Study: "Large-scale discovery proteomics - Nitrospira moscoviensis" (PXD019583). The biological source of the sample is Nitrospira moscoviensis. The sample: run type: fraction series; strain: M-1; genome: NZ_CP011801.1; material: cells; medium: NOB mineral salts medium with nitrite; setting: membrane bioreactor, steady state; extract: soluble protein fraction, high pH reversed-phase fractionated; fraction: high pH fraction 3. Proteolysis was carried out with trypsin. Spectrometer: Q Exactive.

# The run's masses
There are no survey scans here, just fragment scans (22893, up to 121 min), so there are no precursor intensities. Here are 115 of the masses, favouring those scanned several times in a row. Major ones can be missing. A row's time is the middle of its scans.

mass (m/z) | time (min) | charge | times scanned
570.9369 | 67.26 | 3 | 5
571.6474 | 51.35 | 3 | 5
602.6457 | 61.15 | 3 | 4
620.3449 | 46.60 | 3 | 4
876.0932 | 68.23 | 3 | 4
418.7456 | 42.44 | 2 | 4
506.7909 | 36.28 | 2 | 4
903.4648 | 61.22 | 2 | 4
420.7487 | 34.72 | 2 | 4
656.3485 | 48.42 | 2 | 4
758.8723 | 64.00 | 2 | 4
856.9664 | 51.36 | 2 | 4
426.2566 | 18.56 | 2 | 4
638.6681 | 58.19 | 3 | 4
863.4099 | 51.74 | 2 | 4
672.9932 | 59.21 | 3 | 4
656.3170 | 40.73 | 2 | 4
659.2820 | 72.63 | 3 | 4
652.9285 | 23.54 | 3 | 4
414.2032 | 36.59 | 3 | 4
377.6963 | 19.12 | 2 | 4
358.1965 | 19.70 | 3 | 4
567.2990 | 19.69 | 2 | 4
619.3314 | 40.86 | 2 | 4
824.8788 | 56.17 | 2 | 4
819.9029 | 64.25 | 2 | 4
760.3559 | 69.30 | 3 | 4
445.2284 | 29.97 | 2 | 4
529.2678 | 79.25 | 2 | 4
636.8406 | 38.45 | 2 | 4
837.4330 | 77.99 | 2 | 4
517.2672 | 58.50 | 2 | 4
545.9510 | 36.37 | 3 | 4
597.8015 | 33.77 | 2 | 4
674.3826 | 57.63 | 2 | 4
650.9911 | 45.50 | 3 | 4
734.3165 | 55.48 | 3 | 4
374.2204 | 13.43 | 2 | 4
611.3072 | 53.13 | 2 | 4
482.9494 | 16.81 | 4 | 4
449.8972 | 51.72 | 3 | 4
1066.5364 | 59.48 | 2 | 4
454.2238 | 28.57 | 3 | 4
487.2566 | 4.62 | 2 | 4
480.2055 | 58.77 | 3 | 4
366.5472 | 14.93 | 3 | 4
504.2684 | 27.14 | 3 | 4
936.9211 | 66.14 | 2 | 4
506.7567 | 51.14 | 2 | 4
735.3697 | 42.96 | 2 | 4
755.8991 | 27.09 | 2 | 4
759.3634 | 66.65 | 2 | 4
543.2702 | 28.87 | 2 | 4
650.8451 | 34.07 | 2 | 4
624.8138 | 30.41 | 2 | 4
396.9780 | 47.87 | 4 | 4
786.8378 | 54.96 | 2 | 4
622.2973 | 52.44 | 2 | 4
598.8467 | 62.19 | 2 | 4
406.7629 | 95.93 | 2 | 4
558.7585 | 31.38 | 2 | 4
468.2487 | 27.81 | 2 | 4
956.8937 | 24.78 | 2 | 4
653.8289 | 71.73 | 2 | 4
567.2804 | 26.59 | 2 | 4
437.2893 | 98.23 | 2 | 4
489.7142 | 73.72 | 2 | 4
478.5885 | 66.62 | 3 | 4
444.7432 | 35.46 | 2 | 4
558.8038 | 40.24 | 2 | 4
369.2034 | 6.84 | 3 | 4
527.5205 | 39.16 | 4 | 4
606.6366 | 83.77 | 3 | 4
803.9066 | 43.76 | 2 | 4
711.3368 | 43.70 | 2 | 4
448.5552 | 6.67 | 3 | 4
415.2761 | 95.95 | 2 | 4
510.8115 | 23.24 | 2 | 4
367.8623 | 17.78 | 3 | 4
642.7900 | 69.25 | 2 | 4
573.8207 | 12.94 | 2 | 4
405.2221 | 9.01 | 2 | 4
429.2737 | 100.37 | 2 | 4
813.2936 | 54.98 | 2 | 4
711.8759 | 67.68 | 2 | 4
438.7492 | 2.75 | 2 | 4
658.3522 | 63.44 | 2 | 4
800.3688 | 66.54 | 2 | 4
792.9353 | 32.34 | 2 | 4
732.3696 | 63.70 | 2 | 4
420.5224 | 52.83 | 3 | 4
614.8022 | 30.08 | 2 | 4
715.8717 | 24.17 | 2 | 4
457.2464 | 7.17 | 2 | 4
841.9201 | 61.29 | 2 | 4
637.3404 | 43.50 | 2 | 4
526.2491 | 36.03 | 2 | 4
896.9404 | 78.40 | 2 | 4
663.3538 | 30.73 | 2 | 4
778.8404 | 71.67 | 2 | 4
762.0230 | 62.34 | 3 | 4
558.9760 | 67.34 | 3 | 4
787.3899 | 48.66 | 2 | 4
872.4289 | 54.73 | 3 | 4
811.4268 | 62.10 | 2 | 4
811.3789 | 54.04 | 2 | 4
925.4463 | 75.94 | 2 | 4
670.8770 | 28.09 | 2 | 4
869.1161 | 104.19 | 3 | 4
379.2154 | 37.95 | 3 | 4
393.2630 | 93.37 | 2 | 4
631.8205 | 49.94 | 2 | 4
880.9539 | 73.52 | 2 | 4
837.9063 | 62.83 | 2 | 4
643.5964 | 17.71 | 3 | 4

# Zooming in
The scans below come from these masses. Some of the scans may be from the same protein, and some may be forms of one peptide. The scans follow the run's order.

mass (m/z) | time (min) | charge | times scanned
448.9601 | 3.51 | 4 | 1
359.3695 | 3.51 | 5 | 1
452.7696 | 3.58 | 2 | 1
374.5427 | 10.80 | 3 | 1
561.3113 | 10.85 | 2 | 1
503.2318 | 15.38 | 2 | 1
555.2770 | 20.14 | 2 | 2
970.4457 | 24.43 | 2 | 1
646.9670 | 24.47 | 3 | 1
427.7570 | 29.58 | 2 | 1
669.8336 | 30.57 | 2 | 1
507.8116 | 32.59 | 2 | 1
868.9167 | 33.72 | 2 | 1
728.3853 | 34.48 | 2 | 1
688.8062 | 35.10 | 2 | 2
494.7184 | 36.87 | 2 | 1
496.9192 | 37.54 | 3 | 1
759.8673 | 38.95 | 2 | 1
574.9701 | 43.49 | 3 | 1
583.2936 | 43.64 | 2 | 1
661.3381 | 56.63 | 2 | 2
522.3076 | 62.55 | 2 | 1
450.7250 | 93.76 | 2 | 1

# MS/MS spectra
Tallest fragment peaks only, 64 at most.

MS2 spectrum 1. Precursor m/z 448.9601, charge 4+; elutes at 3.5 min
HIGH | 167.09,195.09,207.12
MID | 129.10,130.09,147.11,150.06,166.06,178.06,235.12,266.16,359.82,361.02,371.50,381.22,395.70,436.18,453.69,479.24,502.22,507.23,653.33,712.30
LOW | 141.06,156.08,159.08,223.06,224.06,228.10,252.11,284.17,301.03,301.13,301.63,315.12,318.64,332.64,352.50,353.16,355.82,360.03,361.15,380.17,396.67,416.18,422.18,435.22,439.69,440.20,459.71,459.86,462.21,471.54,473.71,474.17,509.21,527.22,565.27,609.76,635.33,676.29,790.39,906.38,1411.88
Shortlist:
1) GHGTSSHGANPHGTNPHK, probability 99%
Ions assigned: 129.10 -> y1-H2O; 130.09 -> y1-NH3; 141.06 -> internal GT-H2O; 147.11 -> y1; 159.08 -> internal GT; 167.09 -> a2; 195.09 -> b2; 207.12 -> internal PH-CO; 235.12 -> internal PH; 252.11 -> b3; 266.16 -> y2-H2O; 284.17 -> y2; 332.64 -> b7++; 353.16 -> b4; 361.15 -> b8++; 380.17 -> internal HGAN; 381.22 -> y3; 395.70 -> y7++; 396.67 -> b9++; 422.18 -> b5-H2O; 435.22 -> y8-H2O++; 453.69 -> b10++; 471.54 -> b15+++; 502.22 -> b11++; 507.23 -> internal PHGTN; 509.21 -> b6-H2O; 527.22 -> b6; 565.27 -> y11++; 635.33 -> y6-H2O; 653.33 -> y6; 790.39 -> y7; 906.38 -> b10

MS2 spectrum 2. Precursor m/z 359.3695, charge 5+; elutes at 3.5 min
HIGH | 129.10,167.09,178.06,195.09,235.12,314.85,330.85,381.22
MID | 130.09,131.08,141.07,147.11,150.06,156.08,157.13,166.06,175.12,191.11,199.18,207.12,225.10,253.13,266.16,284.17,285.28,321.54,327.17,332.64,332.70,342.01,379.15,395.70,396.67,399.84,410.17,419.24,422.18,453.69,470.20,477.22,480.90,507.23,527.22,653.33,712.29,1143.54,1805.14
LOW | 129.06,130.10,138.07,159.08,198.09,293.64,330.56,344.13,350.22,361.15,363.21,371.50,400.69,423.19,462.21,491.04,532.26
Same neutral mass as scan 1, in a different charge state and at about the same time. Shared peaks include that scan's b8++, b9++, b10++, y1, y2, y3, y6 and y7++.
Shortlist:
1) GHGTSSHGANPHGTNPHK, probability 99%
Ions assigned: 129.10 -> y1-H2O; 130.09 -> y1-NH3; 147.11 -> y1; 167.09 -> a2; 191.11 -> y3++; 195.09 -> b2; 266.16 -> y2-H2O; 284.17 -> y2; 327.17 -> y6++; 332.64 -> b7++; 361.15 -> b8++; 363.21 -> y3-H2O; 381.22 -> y3; 395.70 -> y7++; 396.67 -> b9++; 399.84 -> b13+++; 410.17 -> internal HGTN; 422.18 -> b5-H2O; 453.69 -> b10++; 480.90 -> y14+++; 507.23 -> internal PHGTN; 527.22 -> b6; 653.33 -> y6

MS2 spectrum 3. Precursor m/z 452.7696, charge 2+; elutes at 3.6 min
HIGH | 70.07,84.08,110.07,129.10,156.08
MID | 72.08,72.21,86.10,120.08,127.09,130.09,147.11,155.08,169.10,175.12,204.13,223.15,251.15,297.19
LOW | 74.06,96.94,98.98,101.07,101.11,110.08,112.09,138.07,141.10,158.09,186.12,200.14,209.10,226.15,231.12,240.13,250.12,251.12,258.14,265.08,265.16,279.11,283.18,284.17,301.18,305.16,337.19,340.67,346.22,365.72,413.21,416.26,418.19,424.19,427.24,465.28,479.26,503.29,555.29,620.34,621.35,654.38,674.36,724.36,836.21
Shortlist:
1) HLLKHEK, probability 80%
Ions assigned: 84.08 -> immonium K-NH3; 86.10 -> immonium L/I; 101.11 -> immonium K; 110.07 -> immonium H; 129.10 -> y1-H2O; 130.09 -> y1-NH3; 147.11 -> y1; 223.15 -> a2; 251.15 -> b2; 258.14 -> y2-H2O; 346.22 -> b3-H2O; 413.21 -> y3; 654.38 -> y5

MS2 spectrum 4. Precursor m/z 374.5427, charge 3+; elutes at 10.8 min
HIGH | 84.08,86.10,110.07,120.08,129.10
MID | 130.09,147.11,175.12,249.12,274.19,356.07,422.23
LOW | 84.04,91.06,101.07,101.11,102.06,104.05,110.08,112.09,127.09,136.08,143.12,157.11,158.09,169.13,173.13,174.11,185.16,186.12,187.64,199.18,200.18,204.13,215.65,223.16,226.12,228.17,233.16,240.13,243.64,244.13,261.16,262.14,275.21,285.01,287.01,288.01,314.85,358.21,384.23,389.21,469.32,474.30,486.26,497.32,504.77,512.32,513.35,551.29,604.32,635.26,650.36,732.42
Shortlist:
1) LFEKDDVKK, probability 99%
Ions assigned: 84.04 -> immonium E-H2O; 84.08 -> immonium K-NH3; 86.10 -> immonium L/I; 101.11 -> immonium K; 102.06 -> immonium E; 120.08 -> immonium F; 129.10 -> y1-H2O; 130.09 -> y1-NH3; 147.11 -> y1; 187.64 -> y3++; 233.16 -> a2; 261.16 -> b2; 275.21 -> y2; 358.21 -> y6-NH3++; 422.23 -> y7-H2O++; 504.77 -> y8++; 604.32 -> y5; 732.42 -> y6

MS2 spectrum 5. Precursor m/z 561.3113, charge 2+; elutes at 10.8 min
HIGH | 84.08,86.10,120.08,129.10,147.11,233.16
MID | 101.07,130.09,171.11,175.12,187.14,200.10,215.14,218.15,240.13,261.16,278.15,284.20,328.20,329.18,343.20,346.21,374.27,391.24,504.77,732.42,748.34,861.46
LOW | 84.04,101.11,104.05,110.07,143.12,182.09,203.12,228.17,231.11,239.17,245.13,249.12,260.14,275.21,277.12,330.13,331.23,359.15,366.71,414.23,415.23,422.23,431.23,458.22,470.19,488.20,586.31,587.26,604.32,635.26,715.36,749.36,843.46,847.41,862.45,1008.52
The same neutral mass as scan 4, at another charge and at about the same time. Shared peaks include scan 4's b2, y1, y2, y5, y6 and y8++.
Shortlist:
1) LFEKDDVKK, probability 99%
Ions assigned: 84.04 -> immonium E-H2O; 84.08 -> immonium K-NH3; 86.10 -> immonium L/I; 101.11 -> immonium K; 120.08 -> immonium F; 129.10 -> y1-H2O; 130.09 -> y1-NH3; 147.11 -> y1; 228.17 -> internal VK; 233.16 -> a2; 249.12 -> internal FE-CO; 261.16 -> b2; 275.21 -> y2; 277.12 -> internal FE; 330.13 -> internal DDV; 343.20 -> internal DVK; 359.15 -> internal KDD; 366.71 -> y6++; 374.27 -> y3; 422.23 -> y7-H2O++; 431.23 -> y7++; 458.22 -> internal KDDV; 488.20 -> internal EKDD; 504.77 -> y8++; 586.31 -> y5-H2O; 604.32 -> y5; 732.42 -> y6; 748.34 -> b6; 843.46 -> y7-H2O; 847.41 -> b7; 861.46 -> y7; 1008.52 -> y8

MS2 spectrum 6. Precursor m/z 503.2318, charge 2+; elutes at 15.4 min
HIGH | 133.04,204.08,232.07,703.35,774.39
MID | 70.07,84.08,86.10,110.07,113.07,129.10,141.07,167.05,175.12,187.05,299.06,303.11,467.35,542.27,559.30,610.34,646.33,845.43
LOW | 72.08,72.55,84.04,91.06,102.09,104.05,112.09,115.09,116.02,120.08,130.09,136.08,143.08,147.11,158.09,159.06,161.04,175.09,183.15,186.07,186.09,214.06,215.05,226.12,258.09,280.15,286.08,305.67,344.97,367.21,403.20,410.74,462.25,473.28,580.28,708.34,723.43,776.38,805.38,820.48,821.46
Shortlist:
1) C[Carbamidomethyl]AAGSPGMVR, probability 99%
Ions assigned: 70.07 -> immonium P; 72.08 -> immonium V; 104.05 -> immonium M; 112.09 -> immonium R-NH3; 115.09 -> internal AA-CO; 133.04 -> a1; 143.08 -> internal AA; 158.09 -> y1-NH3; 175.12 -> y1; 204.08 -> a2; 214.06 -> b2-H2O; 232.07 -> b2; 280.15 -> y5++; 303.11 -> b3; 462.25 -> y4; 542.27 -> y5-NH3; 559.30 -> y5; 646.33 -> y6; 703.35 -> y7; 774.39 -> y8; 845.43 -> y9

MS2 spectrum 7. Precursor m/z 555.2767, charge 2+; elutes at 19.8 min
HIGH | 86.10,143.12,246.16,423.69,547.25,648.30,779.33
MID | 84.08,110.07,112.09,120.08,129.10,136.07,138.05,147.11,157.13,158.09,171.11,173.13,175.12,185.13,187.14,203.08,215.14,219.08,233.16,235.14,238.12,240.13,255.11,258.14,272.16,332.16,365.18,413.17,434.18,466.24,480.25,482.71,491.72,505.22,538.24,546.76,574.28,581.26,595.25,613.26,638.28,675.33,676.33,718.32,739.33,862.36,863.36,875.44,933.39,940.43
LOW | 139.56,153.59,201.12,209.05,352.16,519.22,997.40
Shortlist:
1) AVSLTGTDM[Oxidation]AK, probability 99%
Ions assigned: 84.08 -> immonium K-NH3; 86.10 -> immonium L/I; 129.10 -> y1-H2O; 143.12 -> a2; 147.11 -> y1; 171.11 -> b2; 201.12 -> y2-NH3; 240.13 -> b3-H2O; 258.14 -> b3; 272.16 -> internal LTG; 365.18 -> y3; 638.28 -> y6; 675.33 -> y7-CH4SO; 739.33 -> y7; 875.44 -> y9-CH4SO

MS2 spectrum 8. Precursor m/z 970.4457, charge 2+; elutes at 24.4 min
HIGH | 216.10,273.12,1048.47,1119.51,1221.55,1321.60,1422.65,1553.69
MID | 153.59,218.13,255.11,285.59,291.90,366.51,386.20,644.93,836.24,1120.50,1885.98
Shortlist:
1) NTGIMTTTAGSGNSQSQQR at M+1, probability 90%
Ions assigned: 216.10 -> b2; 255.11 -> b3-H2O; 273.12 -> b3; 386.20 -> b4; 1048.47 -> y10; 1119.51 -> y11; 1321.60 -> y13; 1422.65 -> y14; 1553.69 -> y15

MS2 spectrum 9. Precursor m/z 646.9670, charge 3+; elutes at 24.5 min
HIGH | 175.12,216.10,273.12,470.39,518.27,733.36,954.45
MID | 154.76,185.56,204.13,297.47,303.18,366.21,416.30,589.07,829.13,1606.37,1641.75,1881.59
Shortlist:
1) NTGIMTTTAGSGNSQSQQR, probability 90%
Ions assigned: 175.12 -> y1; 216.10 -> b2; 273.12 -> b3; 303.18 -> y2; 518.27 -> y4; 733.36 -> y6

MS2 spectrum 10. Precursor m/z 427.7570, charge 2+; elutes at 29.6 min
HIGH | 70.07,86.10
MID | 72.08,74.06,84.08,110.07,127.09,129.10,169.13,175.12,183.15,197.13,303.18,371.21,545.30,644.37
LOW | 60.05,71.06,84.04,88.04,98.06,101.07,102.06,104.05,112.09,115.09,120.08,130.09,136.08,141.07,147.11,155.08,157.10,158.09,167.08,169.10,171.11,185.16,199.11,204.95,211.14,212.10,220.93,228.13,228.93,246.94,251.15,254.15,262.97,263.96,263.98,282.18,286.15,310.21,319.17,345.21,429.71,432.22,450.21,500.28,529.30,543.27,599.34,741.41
Shortlist:
1) LPVLEQR, probability 99%
Ions assigned: 70.07 -> immonium P; 72.08 -> immonium V; 84.04 -> immonium E-H2O; 86.10 -> immonium L/I; 101.07 -> immonium Q; 102.06 -> immonium E; 112.09 -> immonium R-NH3; 158.09 -> y1-NH3; 169.13 -> internal PV-CO; 175.12 -> y1; 183.15 -> a2; 197.13 -> internal PV; 211.14 -> b2; 286.15 -> y2-NH3; 303.18 -> y2; 310.21 -> b3; 371.21 -> y6++; 432.22 -> y3; 545.30 -> y4; 644.37 -> y5

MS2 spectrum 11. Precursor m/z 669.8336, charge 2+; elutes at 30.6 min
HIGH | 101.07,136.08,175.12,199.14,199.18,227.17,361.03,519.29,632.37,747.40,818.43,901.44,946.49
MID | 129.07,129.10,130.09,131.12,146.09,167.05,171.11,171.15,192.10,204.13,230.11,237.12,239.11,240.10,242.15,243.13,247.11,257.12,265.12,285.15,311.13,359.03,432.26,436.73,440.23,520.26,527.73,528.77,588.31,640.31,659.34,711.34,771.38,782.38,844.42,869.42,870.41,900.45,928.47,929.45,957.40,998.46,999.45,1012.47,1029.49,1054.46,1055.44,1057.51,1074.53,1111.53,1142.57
Shortlist:
1) YTQQADLSGTVR, probability 99%
Ions assigned: 101.07 -> immonium Q; 136.08 -> immonium Y; 175.12 -> y1; 237.12 -> a2; 247.11 -> b2-H2O; 265.12 -> b2; 432.26 -> y4; 519.29 -> y5; 528.77 -> y10-H2O++; 588.31 -> y11++; 632.37 -> y6; 747.40 -> y7; 818.43 -> y8; 946.49 -> y9
Likely also present: ILLESAAAEHGAR (2+), giving 227.17 -> b2; 440.23 -> y4; 640.31 -> y6; 782.38 -> y8; 869.42 -> y9; 998.46 -> y10

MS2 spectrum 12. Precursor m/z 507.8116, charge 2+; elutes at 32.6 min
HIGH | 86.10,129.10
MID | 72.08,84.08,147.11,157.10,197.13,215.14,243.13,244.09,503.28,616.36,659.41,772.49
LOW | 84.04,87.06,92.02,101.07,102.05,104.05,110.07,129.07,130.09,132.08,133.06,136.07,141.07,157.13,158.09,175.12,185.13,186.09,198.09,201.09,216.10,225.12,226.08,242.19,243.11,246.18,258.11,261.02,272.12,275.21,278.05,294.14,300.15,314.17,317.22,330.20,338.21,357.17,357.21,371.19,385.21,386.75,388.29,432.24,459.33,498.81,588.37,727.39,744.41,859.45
Shortlist:
1) ELLAEALKK, probability 99%
Ions assigned: 84.04 -> immonium E-H2O; 84.08 -> immonium K-NH3; 86.10 -> immonium L/I; 102.05 -> a1; 129.10 -> y1-H2O; 130.09 -> y1-NH3; 147.11 -> y1; 215.14 -> a2; 225.12 -> b2-H2O; 243.13 -> b2; 272.12 -> internal AEA; 275.21 -> y2; 314.17 -> internal LAE; 330.20 -> y6++; 338.21 -> b3-H2O; 385.21 -> internal LAEA; 386.75 -> y7++; 388.29 -> y3; 459.33 -> y4; 498.81 -> p-H2O++; 588.37 -> y5; 659.41 -> y6; 772.49 -> y7

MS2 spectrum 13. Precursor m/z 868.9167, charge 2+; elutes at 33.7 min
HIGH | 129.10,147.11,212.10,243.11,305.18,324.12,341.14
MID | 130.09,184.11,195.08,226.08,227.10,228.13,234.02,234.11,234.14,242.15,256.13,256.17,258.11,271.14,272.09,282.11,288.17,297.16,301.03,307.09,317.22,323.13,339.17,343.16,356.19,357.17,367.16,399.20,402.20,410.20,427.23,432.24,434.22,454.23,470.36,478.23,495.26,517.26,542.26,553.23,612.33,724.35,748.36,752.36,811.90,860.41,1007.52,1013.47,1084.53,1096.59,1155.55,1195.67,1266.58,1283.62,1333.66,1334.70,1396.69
Shortlist:
1) NPEIQAAHQQWEASK, probability 99%
Ions assigned: 129.10 -> y1-H2O; 130.09 -> y1-NH3; 147.11 -> y1; 184.11 -> a2; 195.08 -> b2-NH3; 212.10 -> b2; 227.10 -> internal PE; 234.14 -> y2; 242.15 -> internal IQ; 271.14 -> internal QAA; 305.18 -> y3; 323.13 -> b3-H2O; 324.12 -> b3-NH3; 341.14 -> b3; 434.22 -> y4; 454.23 -> b4; 724.35 -> b7; 748.36 -> y6; 752.36 -> b13++; 811.90 -> y14++; 860.41 -> p-NH3++; 1013.47 -> y8; 1084.53 -> y9; 1155.55 -> y10; 1266.58 -> y11-NH3; 1283.62 -> y11; 1396.69 -> y12

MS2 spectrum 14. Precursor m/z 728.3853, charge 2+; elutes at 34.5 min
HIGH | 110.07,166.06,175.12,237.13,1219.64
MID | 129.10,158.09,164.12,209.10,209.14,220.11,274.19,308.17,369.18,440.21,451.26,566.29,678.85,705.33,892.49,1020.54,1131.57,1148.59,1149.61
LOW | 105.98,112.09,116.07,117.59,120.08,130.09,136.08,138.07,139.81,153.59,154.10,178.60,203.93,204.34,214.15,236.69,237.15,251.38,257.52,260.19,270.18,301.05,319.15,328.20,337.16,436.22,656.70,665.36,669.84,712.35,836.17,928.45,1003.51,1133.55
Shortlist:
1) VHAQQQVVDLYR, probability 99%
Ions assigned: 110.07 -> immonium H; 112.09 -> immonium R-NH3; 136.08 -> immonium Y; 158.09 -> y1-NH3; 175.12 -> y1; 209.10 -> internal HA; 209.14 -> a2; 237.13 -> b2; 308.17 -> b3; 337.16 -> internal HAQ; 436.22 -> b4; 451.26 -> y3; 566.29 -> y4; 665.36 -> y5; 669.84 -> y11-H2O++; 678.85 -> y11++; 892.49 -> y7; 1003.51 -> y8-NH3; 1020.54 -> y8; 1131.57 -> y9-NH3; 1148.59 -> y9; 1219.64 -> y10

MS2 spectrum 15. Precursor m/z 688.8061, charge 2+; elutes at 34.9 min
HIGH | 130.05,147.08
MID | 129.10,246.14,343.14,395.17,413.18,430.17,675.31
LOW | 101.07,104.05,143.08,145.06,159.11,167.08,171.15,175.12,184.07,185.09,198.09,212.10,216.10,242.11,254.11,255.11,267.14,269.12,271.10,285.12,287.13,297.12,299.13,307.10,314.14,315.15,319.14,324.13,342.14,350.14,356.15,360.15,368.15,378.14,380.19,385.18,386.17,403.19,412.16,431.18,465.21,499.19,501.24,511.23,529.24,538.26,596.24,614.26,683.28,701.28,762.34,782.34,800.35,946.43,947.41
Shortlist:
1) GSGSAAPSSPGGMSVQ, probability 90%
Ions assigned: 101.07 -> immonium Q; 104.05 -> immonium M; 130.05 -> y1-NH3; 143.08 -> internal AA; 145.06 -> b2; 147.08 -> y1; 167.08 -> internal PS-H2O; 184.07 -> b3-H2O; 185.09 -> internal PS; 198.09 -> internal GSA-H2O; 212.10 -> internal PGG; 216.10 -> internal GSA; 242.11 -> internal SPG; 246.14 -> y2; 271.10 -> b4-H2O; 287.13 -> internal GSAA; 299.13 -> internal SPGG; 342.14 -> b5-H2O; 343.14 -> internal PGGM; 360.15 -> b5; 403.19 -> a6; 413.18 -> b6-H2O; 430.17 -> internal PGGMS; 431.18 -> b6; 529.24 -> internal PGGMSV; 675.31 -> y7; 762.34 -> y8; 946.43 -> y10

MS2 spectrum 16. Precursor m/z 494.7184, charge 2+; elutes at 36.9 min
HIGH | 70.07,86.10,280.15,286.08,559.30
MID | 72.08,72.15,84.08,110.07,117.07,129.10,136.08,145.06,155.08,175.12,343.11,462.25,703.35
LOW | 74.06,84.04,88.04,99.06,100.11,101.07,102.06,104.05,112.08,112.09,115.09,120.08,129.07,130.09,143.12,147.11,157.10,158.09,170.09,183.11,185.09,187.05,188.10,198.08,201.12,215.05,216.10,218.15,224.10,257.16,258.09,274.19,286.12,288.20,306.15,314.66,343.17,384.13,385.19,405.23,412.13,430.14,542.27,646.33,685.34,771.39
Against scan 6, this peptide measures about 17.03 Da lighter. Recurring here: scan 6's y1, y4, y5, y5++, y6 and y7. Shifted by that mass: that scan's b2 to 215.05, b3 to 286.08.
Shortlist:
1) C[Pyro-carbamidomethyl]AAGSPGMVR, probability 75%
Ions assigned: 70.07 -> immonium P; 72.08 -> immonium V; 101.07 -> internal AG-CO; 104.05 -> immonium M; 112.09 -> immonium R-NH3; 117.07 -> internal GS-CO; 129.07 -> internal AG; 145.06 -> internal GS; 155.08 -> internal PG; 157.10 -> internal SP-CO; 158.09 -> y1-NH3; 175.12 -> y1; 185.09 -> internal SP; 187.05 -> a2; 198.08 -> internal AGS-H2O; 215.05 -> b2; 216.10 -> internal AGS; 257.16 -> y2-NH3; 258.09 -> a3; 274.19 -> y2; 280.15 -> y5++; 286.08 -> b3; 286.12 -> internal PGM; 314.66 -> y6-H2O++; 343.11 -> b4; 343.17 -> y7-H2O++; 385.19 -> internal PGMV; 405.23 -> y3; 412.13 -> b5-H2O; 430.14 -> b5; 462.25 -> y4; 542.27 -> y5-NH3; 559.30 -> y5; 646.33 -> y6; 685.34 -> y7-H2O; 703.35 -> y7

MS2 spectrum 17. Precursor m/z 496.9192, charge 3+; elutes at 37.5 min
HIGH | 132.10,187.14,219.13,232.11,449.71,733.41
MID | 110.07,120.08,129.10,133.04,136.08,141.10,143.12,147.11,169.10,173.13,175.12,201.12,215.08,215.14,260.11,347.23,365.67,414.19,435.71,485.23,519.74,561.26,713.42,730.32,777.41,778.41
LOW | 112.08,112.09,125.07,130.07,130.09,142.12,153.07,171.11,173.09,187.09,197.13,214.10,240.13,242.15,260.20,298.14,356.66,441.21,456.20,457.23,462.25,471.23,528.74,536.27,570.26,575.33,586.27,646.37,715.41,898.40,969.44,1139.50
Shortlist:
1) RYHESGPAASTLSI, probability 99%
Ions assigned: 110.07 -> immonium H; 112.09 -> immonium R-NH3; 132.10 -> y1; 136.08 -> immonium Y; 201.12 -> y2-H2O; 219.13 -> y2; 240.13 -> internal PAA; 356.66 -> b6-H2O++; 365.67 -> b6++; 414.19 -> b7++; 449.71 -> b8++; 457.23 -> b3; 485.23 -> b9++; 519.74 -> b10-H2O++; 528.74 -> b10++; 570.26 -> b11-H2O++; 586.27 -> b4; 730.32 -> b6; 898.40 -> b8; 969.44 -> b9; 1139.50 -> b11-H2O
Likely also present: C[Carbamidomethyl]VSALDSLK (2+), giving 147.11 -> y1; 260.11 -> b2; 260.20 -> y2; 347.23 -> y3; 462.25 -> y4; 646.37 -> y6; 733.41 -> y7

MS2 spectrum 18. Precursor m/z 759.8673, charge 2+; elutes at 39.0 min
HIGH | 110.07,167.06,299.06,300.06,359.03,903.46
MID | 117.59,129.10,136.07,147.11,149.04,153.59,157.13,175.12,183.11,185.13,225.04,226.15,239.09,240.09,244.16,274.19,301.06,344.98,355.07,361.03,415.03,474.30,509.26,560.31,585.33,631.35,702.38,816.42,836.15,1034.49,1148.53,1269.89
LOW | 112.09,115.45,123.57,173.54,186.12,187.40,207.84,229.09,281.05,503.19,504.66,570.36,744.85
Shortlist:
1) IAADNMSNAASQAVR, probability 99%
Ions assigned: 112.09 -> immonium R-NH3; 157.13 -> a2; 175.12 -> y1; 185.13 -> b2; 274.19 -> y2; 560.31 -> y5; 631.35 -> y6; 702.38 -> y7; 816.42 -> y8; 903.46 -> y9; 1034.49 -> y10; 1148.53 -> y11

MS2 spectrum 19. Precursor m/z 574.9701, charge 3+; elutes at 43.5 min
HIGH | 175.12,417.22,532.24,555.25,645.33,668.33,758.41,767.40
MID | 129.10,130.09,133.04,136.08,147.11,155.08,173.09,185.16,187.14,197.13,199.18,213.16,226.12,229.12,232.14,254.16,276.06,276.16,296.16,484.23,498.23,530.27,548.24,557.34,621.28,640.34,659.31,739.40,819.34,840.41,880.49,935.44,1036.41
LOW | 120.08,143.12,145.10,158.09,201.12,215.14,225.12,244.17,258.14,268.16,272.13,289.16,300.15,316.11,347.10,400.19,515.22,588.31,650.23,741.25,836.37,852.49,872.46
Shortlist:
1) KEDIPM[Oxidation]LAHHFLQK, probability 80%
Ions assigned: 120.08 -> immonium F; 129.10 -> y1-H2O; 130.09 -> y1-NH3; 147.11 -> y1; 258.14 -> b2; 268.16 -> y4++; 659.31 -> b11-H2O++; 668.33 -> b11++; 880.49 -> y7

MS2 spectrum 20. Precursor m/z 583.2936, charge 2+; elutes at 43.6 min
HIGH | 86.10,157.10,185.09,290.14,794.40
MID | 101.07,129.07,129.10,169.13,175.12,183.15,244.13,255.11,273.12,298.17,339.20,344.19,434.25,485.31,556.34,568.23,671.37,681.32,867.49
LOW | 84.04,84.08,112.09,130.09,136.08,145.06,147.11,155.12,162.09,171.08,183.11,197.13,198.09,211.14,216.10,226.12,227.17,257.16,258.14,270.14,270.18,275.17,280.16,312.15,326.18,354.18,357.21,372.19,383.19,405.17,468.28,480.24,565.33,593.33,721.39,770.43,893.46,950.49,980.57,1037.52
Shortlist:
1) GASGVLLYDDR, probability 99%
Ions assigned: 86.10 -> immonium L/I; 101.07 -> a2; 112.09 -> immonium R-NH3; 129.07 -> b2; 129.10 -> internal GV-CO; 136.08 -> immonium Y; 145.06 -> internal SG; 157.10 -> internal GV; 175.12 -> y1; 198.09 -> b3-H2O; 216.10 -> b3; 226.12 -> internal SGV-H2O; 227.17 -> internal LL; 244.13 -> internal SGV; 255.11 -> b4-H2O; 270.18 -> internal GVL; 273.12 -> b4; 290.14 -> y2; 344.19 -> a5; 354.18 -> b5-H2O; 357.21 -> internal SGVL; 372.19 -> b5; 405.17 -> y3; 568.23 -> y4; 681.32 -> y5; 794.40 -> y6; 893.46 -> y7; 950.49 -> y8; 1037.52 -> y9

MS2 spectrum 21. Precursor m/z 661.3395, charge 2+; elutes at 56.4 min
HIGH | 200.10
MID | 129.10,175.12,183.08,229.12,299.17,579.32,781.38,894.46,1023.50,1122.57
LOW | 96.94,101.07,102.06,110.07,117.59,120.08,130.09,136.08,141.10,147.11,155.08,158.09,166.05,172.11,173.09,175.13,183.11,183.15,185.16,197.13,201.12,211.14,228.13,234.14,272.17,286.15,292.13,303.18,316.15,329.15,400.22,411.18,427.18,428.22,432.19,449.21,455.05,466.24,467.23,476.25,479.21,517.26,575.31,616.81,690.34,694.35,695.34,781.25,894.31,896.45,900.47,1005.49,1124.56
Shortlist:
1) AQVELSDLYQR, probability 99%
Ions assigned: 101.07 -> immonium Q; 102.06 -> immonium E; 136.08 -> immonium Y; 158.09 -> y1-NH3; 172.11 -> a2; 175.12 -> y1; 183.08 -> b2-NH3; 183.11 -> internal LS-H2O; 200.10 -> b2; 201.12 -> internal LS; 228.13 -> internal QV; 229.12 -> internal VE; 286.15 -> y2-NH3; 292.13 -> internal YQ; 299.17 -> b3; 303.18 -> y2; 316.15 -> internal LSD; 400.22 -> a4; 411.18 -> b4-NH3; 428.22 -> b4; 449.21 -> y3-NH3; 466.24 -> y3; 479.21 -> internal SDLY; 579.32 -> y4; 616.81 -> y10-H2O++; 694.35 -> y5; 781.38 -> y6; 894.46 -> y7; 1005.49 -> y8-H2O; 1023.50 -> y8; 1122.57 -> y9

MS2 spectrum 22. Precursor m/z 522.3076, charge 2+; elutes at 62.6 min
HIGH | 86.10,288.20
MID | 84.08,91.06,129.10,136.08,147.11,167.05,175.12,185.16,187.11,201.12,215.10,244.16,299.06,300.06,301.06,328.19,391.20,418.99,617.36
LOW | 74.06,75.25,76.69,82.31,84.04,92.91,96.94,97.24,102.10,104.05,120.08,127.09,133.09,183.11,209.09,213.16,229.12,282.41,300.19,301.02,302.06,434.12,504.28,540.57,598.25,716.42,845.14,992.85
Shortlist:
1) VDLVLTDIR, probability 99%
Ions assigned: 74.06 -> immonium T; 86.10 -> immonium L/I; 175.12 -> y1; 185.16 -> internal LV-CO; 187.11 -> a2; 201.12 -> internal DL-CO; 213.16 -> internal LV; 215.10 -> b2; 229.12 -> internal DL; 288.20 -> y2; 300.19 -> a3; 328.19 -> b3; 617.36 -> y5; 716.42 -> y6

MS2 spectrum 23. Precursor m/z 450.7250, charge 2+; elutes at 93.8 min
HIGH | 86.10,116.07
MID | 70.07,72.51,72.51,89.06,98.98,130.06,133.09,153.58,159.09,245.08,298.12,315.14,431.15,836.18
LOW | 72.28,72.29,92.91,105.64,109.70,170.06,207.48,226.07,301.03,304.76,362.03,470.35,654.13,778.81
Shortlist:
1) DEWQLLP, probability 75%
Ions assigned: 70.07 -> immonium P; 86.10 -> immonium L/I; 116.07 -> y1; 159.09 -> immonium W; 245.08 -> b2; 315.14 -> internal WQ; 431.15 -> b3

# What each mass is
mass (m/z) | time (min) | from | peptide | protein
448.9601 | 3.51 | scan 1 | GHGTSSHGANPHGTNPHK | Periplasmic heavy metal sensor (A0A0K2GH25)
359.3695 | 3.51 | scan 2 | GHGTSSHGANPHGTNPHK | Periplasmic heavy metal sensor (A0A0K2GH25)
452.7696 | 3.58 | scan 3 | HLLKHEK (uncertain) | Periplasmic heavy metal sensor (A0A0K2GH25), if the peptide is right
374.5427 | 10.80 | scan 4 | LFEKDDVKK | Uncharacterized protein (A0A0K2G985)
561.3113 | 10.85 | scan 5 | LFEKDDVKK | Uncharacterized protein (A0A0K2G985)
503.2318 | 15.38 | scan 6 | C[Carbamidomethyl]AAGSPGMVR | atoC
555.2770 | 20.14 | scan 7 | AVSLTGTDM[Oxidation]AK | Regulator of SigK (A0A0K2GD38)
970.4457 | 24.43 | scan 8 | NTGIMTTTAGSGNSQSQQR at M+1 | Teneurin NHL domain-containing protein (A0A0K2G8J4)
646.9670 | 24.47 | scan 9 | NTGIMTTTAGSGNSQSQQR | Teneurin NHL domain-containing protein (A0A0K2G8J4)
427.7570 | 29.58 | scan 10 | LPVLEQR | Putative heavy metal efflux pump protein CzcC (A0A0K2GFD8)
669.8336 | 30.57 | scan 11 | YTQQADLSGTVR | Teneurin NHL domain-containing protein (A0A0K2G8J4)
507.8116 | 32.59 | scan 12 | ELLAEALKK | atoC
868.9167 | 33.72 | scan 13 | NPEIQAAHQQWEASK | Putative heavy metal efflux pump protein CzcC (A0A0K2GFD8)
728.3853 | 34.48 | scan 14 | VHAQQQVVDLYR | Putative heavy metal efflux pump protein CzcC (A0A0K2GFD8)
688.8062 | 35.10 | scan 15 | GSGSAAPSSPGGMSVQ | Periplasmic heavy metal sensor (A0A0K2GH25)
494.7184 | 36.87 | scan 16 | C[Pyro-carbamidomethyl]AAGSPGMVR (uncertain) | atoC, if the peptide is right
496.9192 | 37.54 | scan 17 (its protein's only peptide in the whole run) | RYHESGPAASTLSI | alr (rests on one peptide)
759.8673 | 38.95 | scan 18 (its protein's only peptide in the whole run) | IAADNMSNAASQAVR | Putative urease accessory protein UreD (A0A0K2G9P5) (rests on one peptide)
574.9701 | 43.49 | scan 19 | KEDIPM[Oxidation]LAHHFLQK (uncertain) | atoC, if the peptide is right
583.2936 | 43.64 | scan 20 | GASGVLLYDDR | Regulator of SigK (A0A0K2GD38)
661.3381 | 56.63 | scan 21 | AQVELSDLYQR | Putative heavy metal efflux pump protein CzcC (A0A0K2GFD8)
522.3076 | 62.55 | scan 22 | VDLVLTDIR | atoC
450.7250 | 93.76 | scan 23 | DEWQLLP (uncertain) | Uncharacterized protein (A0A0K2G985), if the peptide is right

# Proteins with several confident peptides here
- Scans 1, 2 and 15: 2 peptides of Periplasmic heavy metal sensor (NITMOv2_3763, A0A0K2GH25). These scans cover residues 177-210 of its 210 residues. Scan 3 may belong here too.
- Scans 6, 12 and 22: 3 peptides of Acetoacetate metabolism regulatory protein AtoC (atoC, A0A0K2G9H9). These scans cover residues 17-25, 48-56 and 333-342 of its 467 residues. Scans 16 and 19 may belong here too.
- Scans 7 and 20: 2 peptides of Regulator of SigK (NITMOv2_2458, A0A0K2GD38). These scans cover residues 230-251 of its 333 residues.
- Scans 8, 9 and 11: 2 peptides of Teneurin NHL domain-containing protein (NITMOv2_0861, A0A0K2G8J4). These scans cover residues 70-88 and 115-126 of its 407 residues.
- Scans 10, 13, 14 and 21: 4 peptides of Putative heavy metal efflux pump protein CzcC (NITMOv2_2911, A0A0K2GFD8). These scans cover residues 46-60, 188-205 and 349-360 of its 424 residues.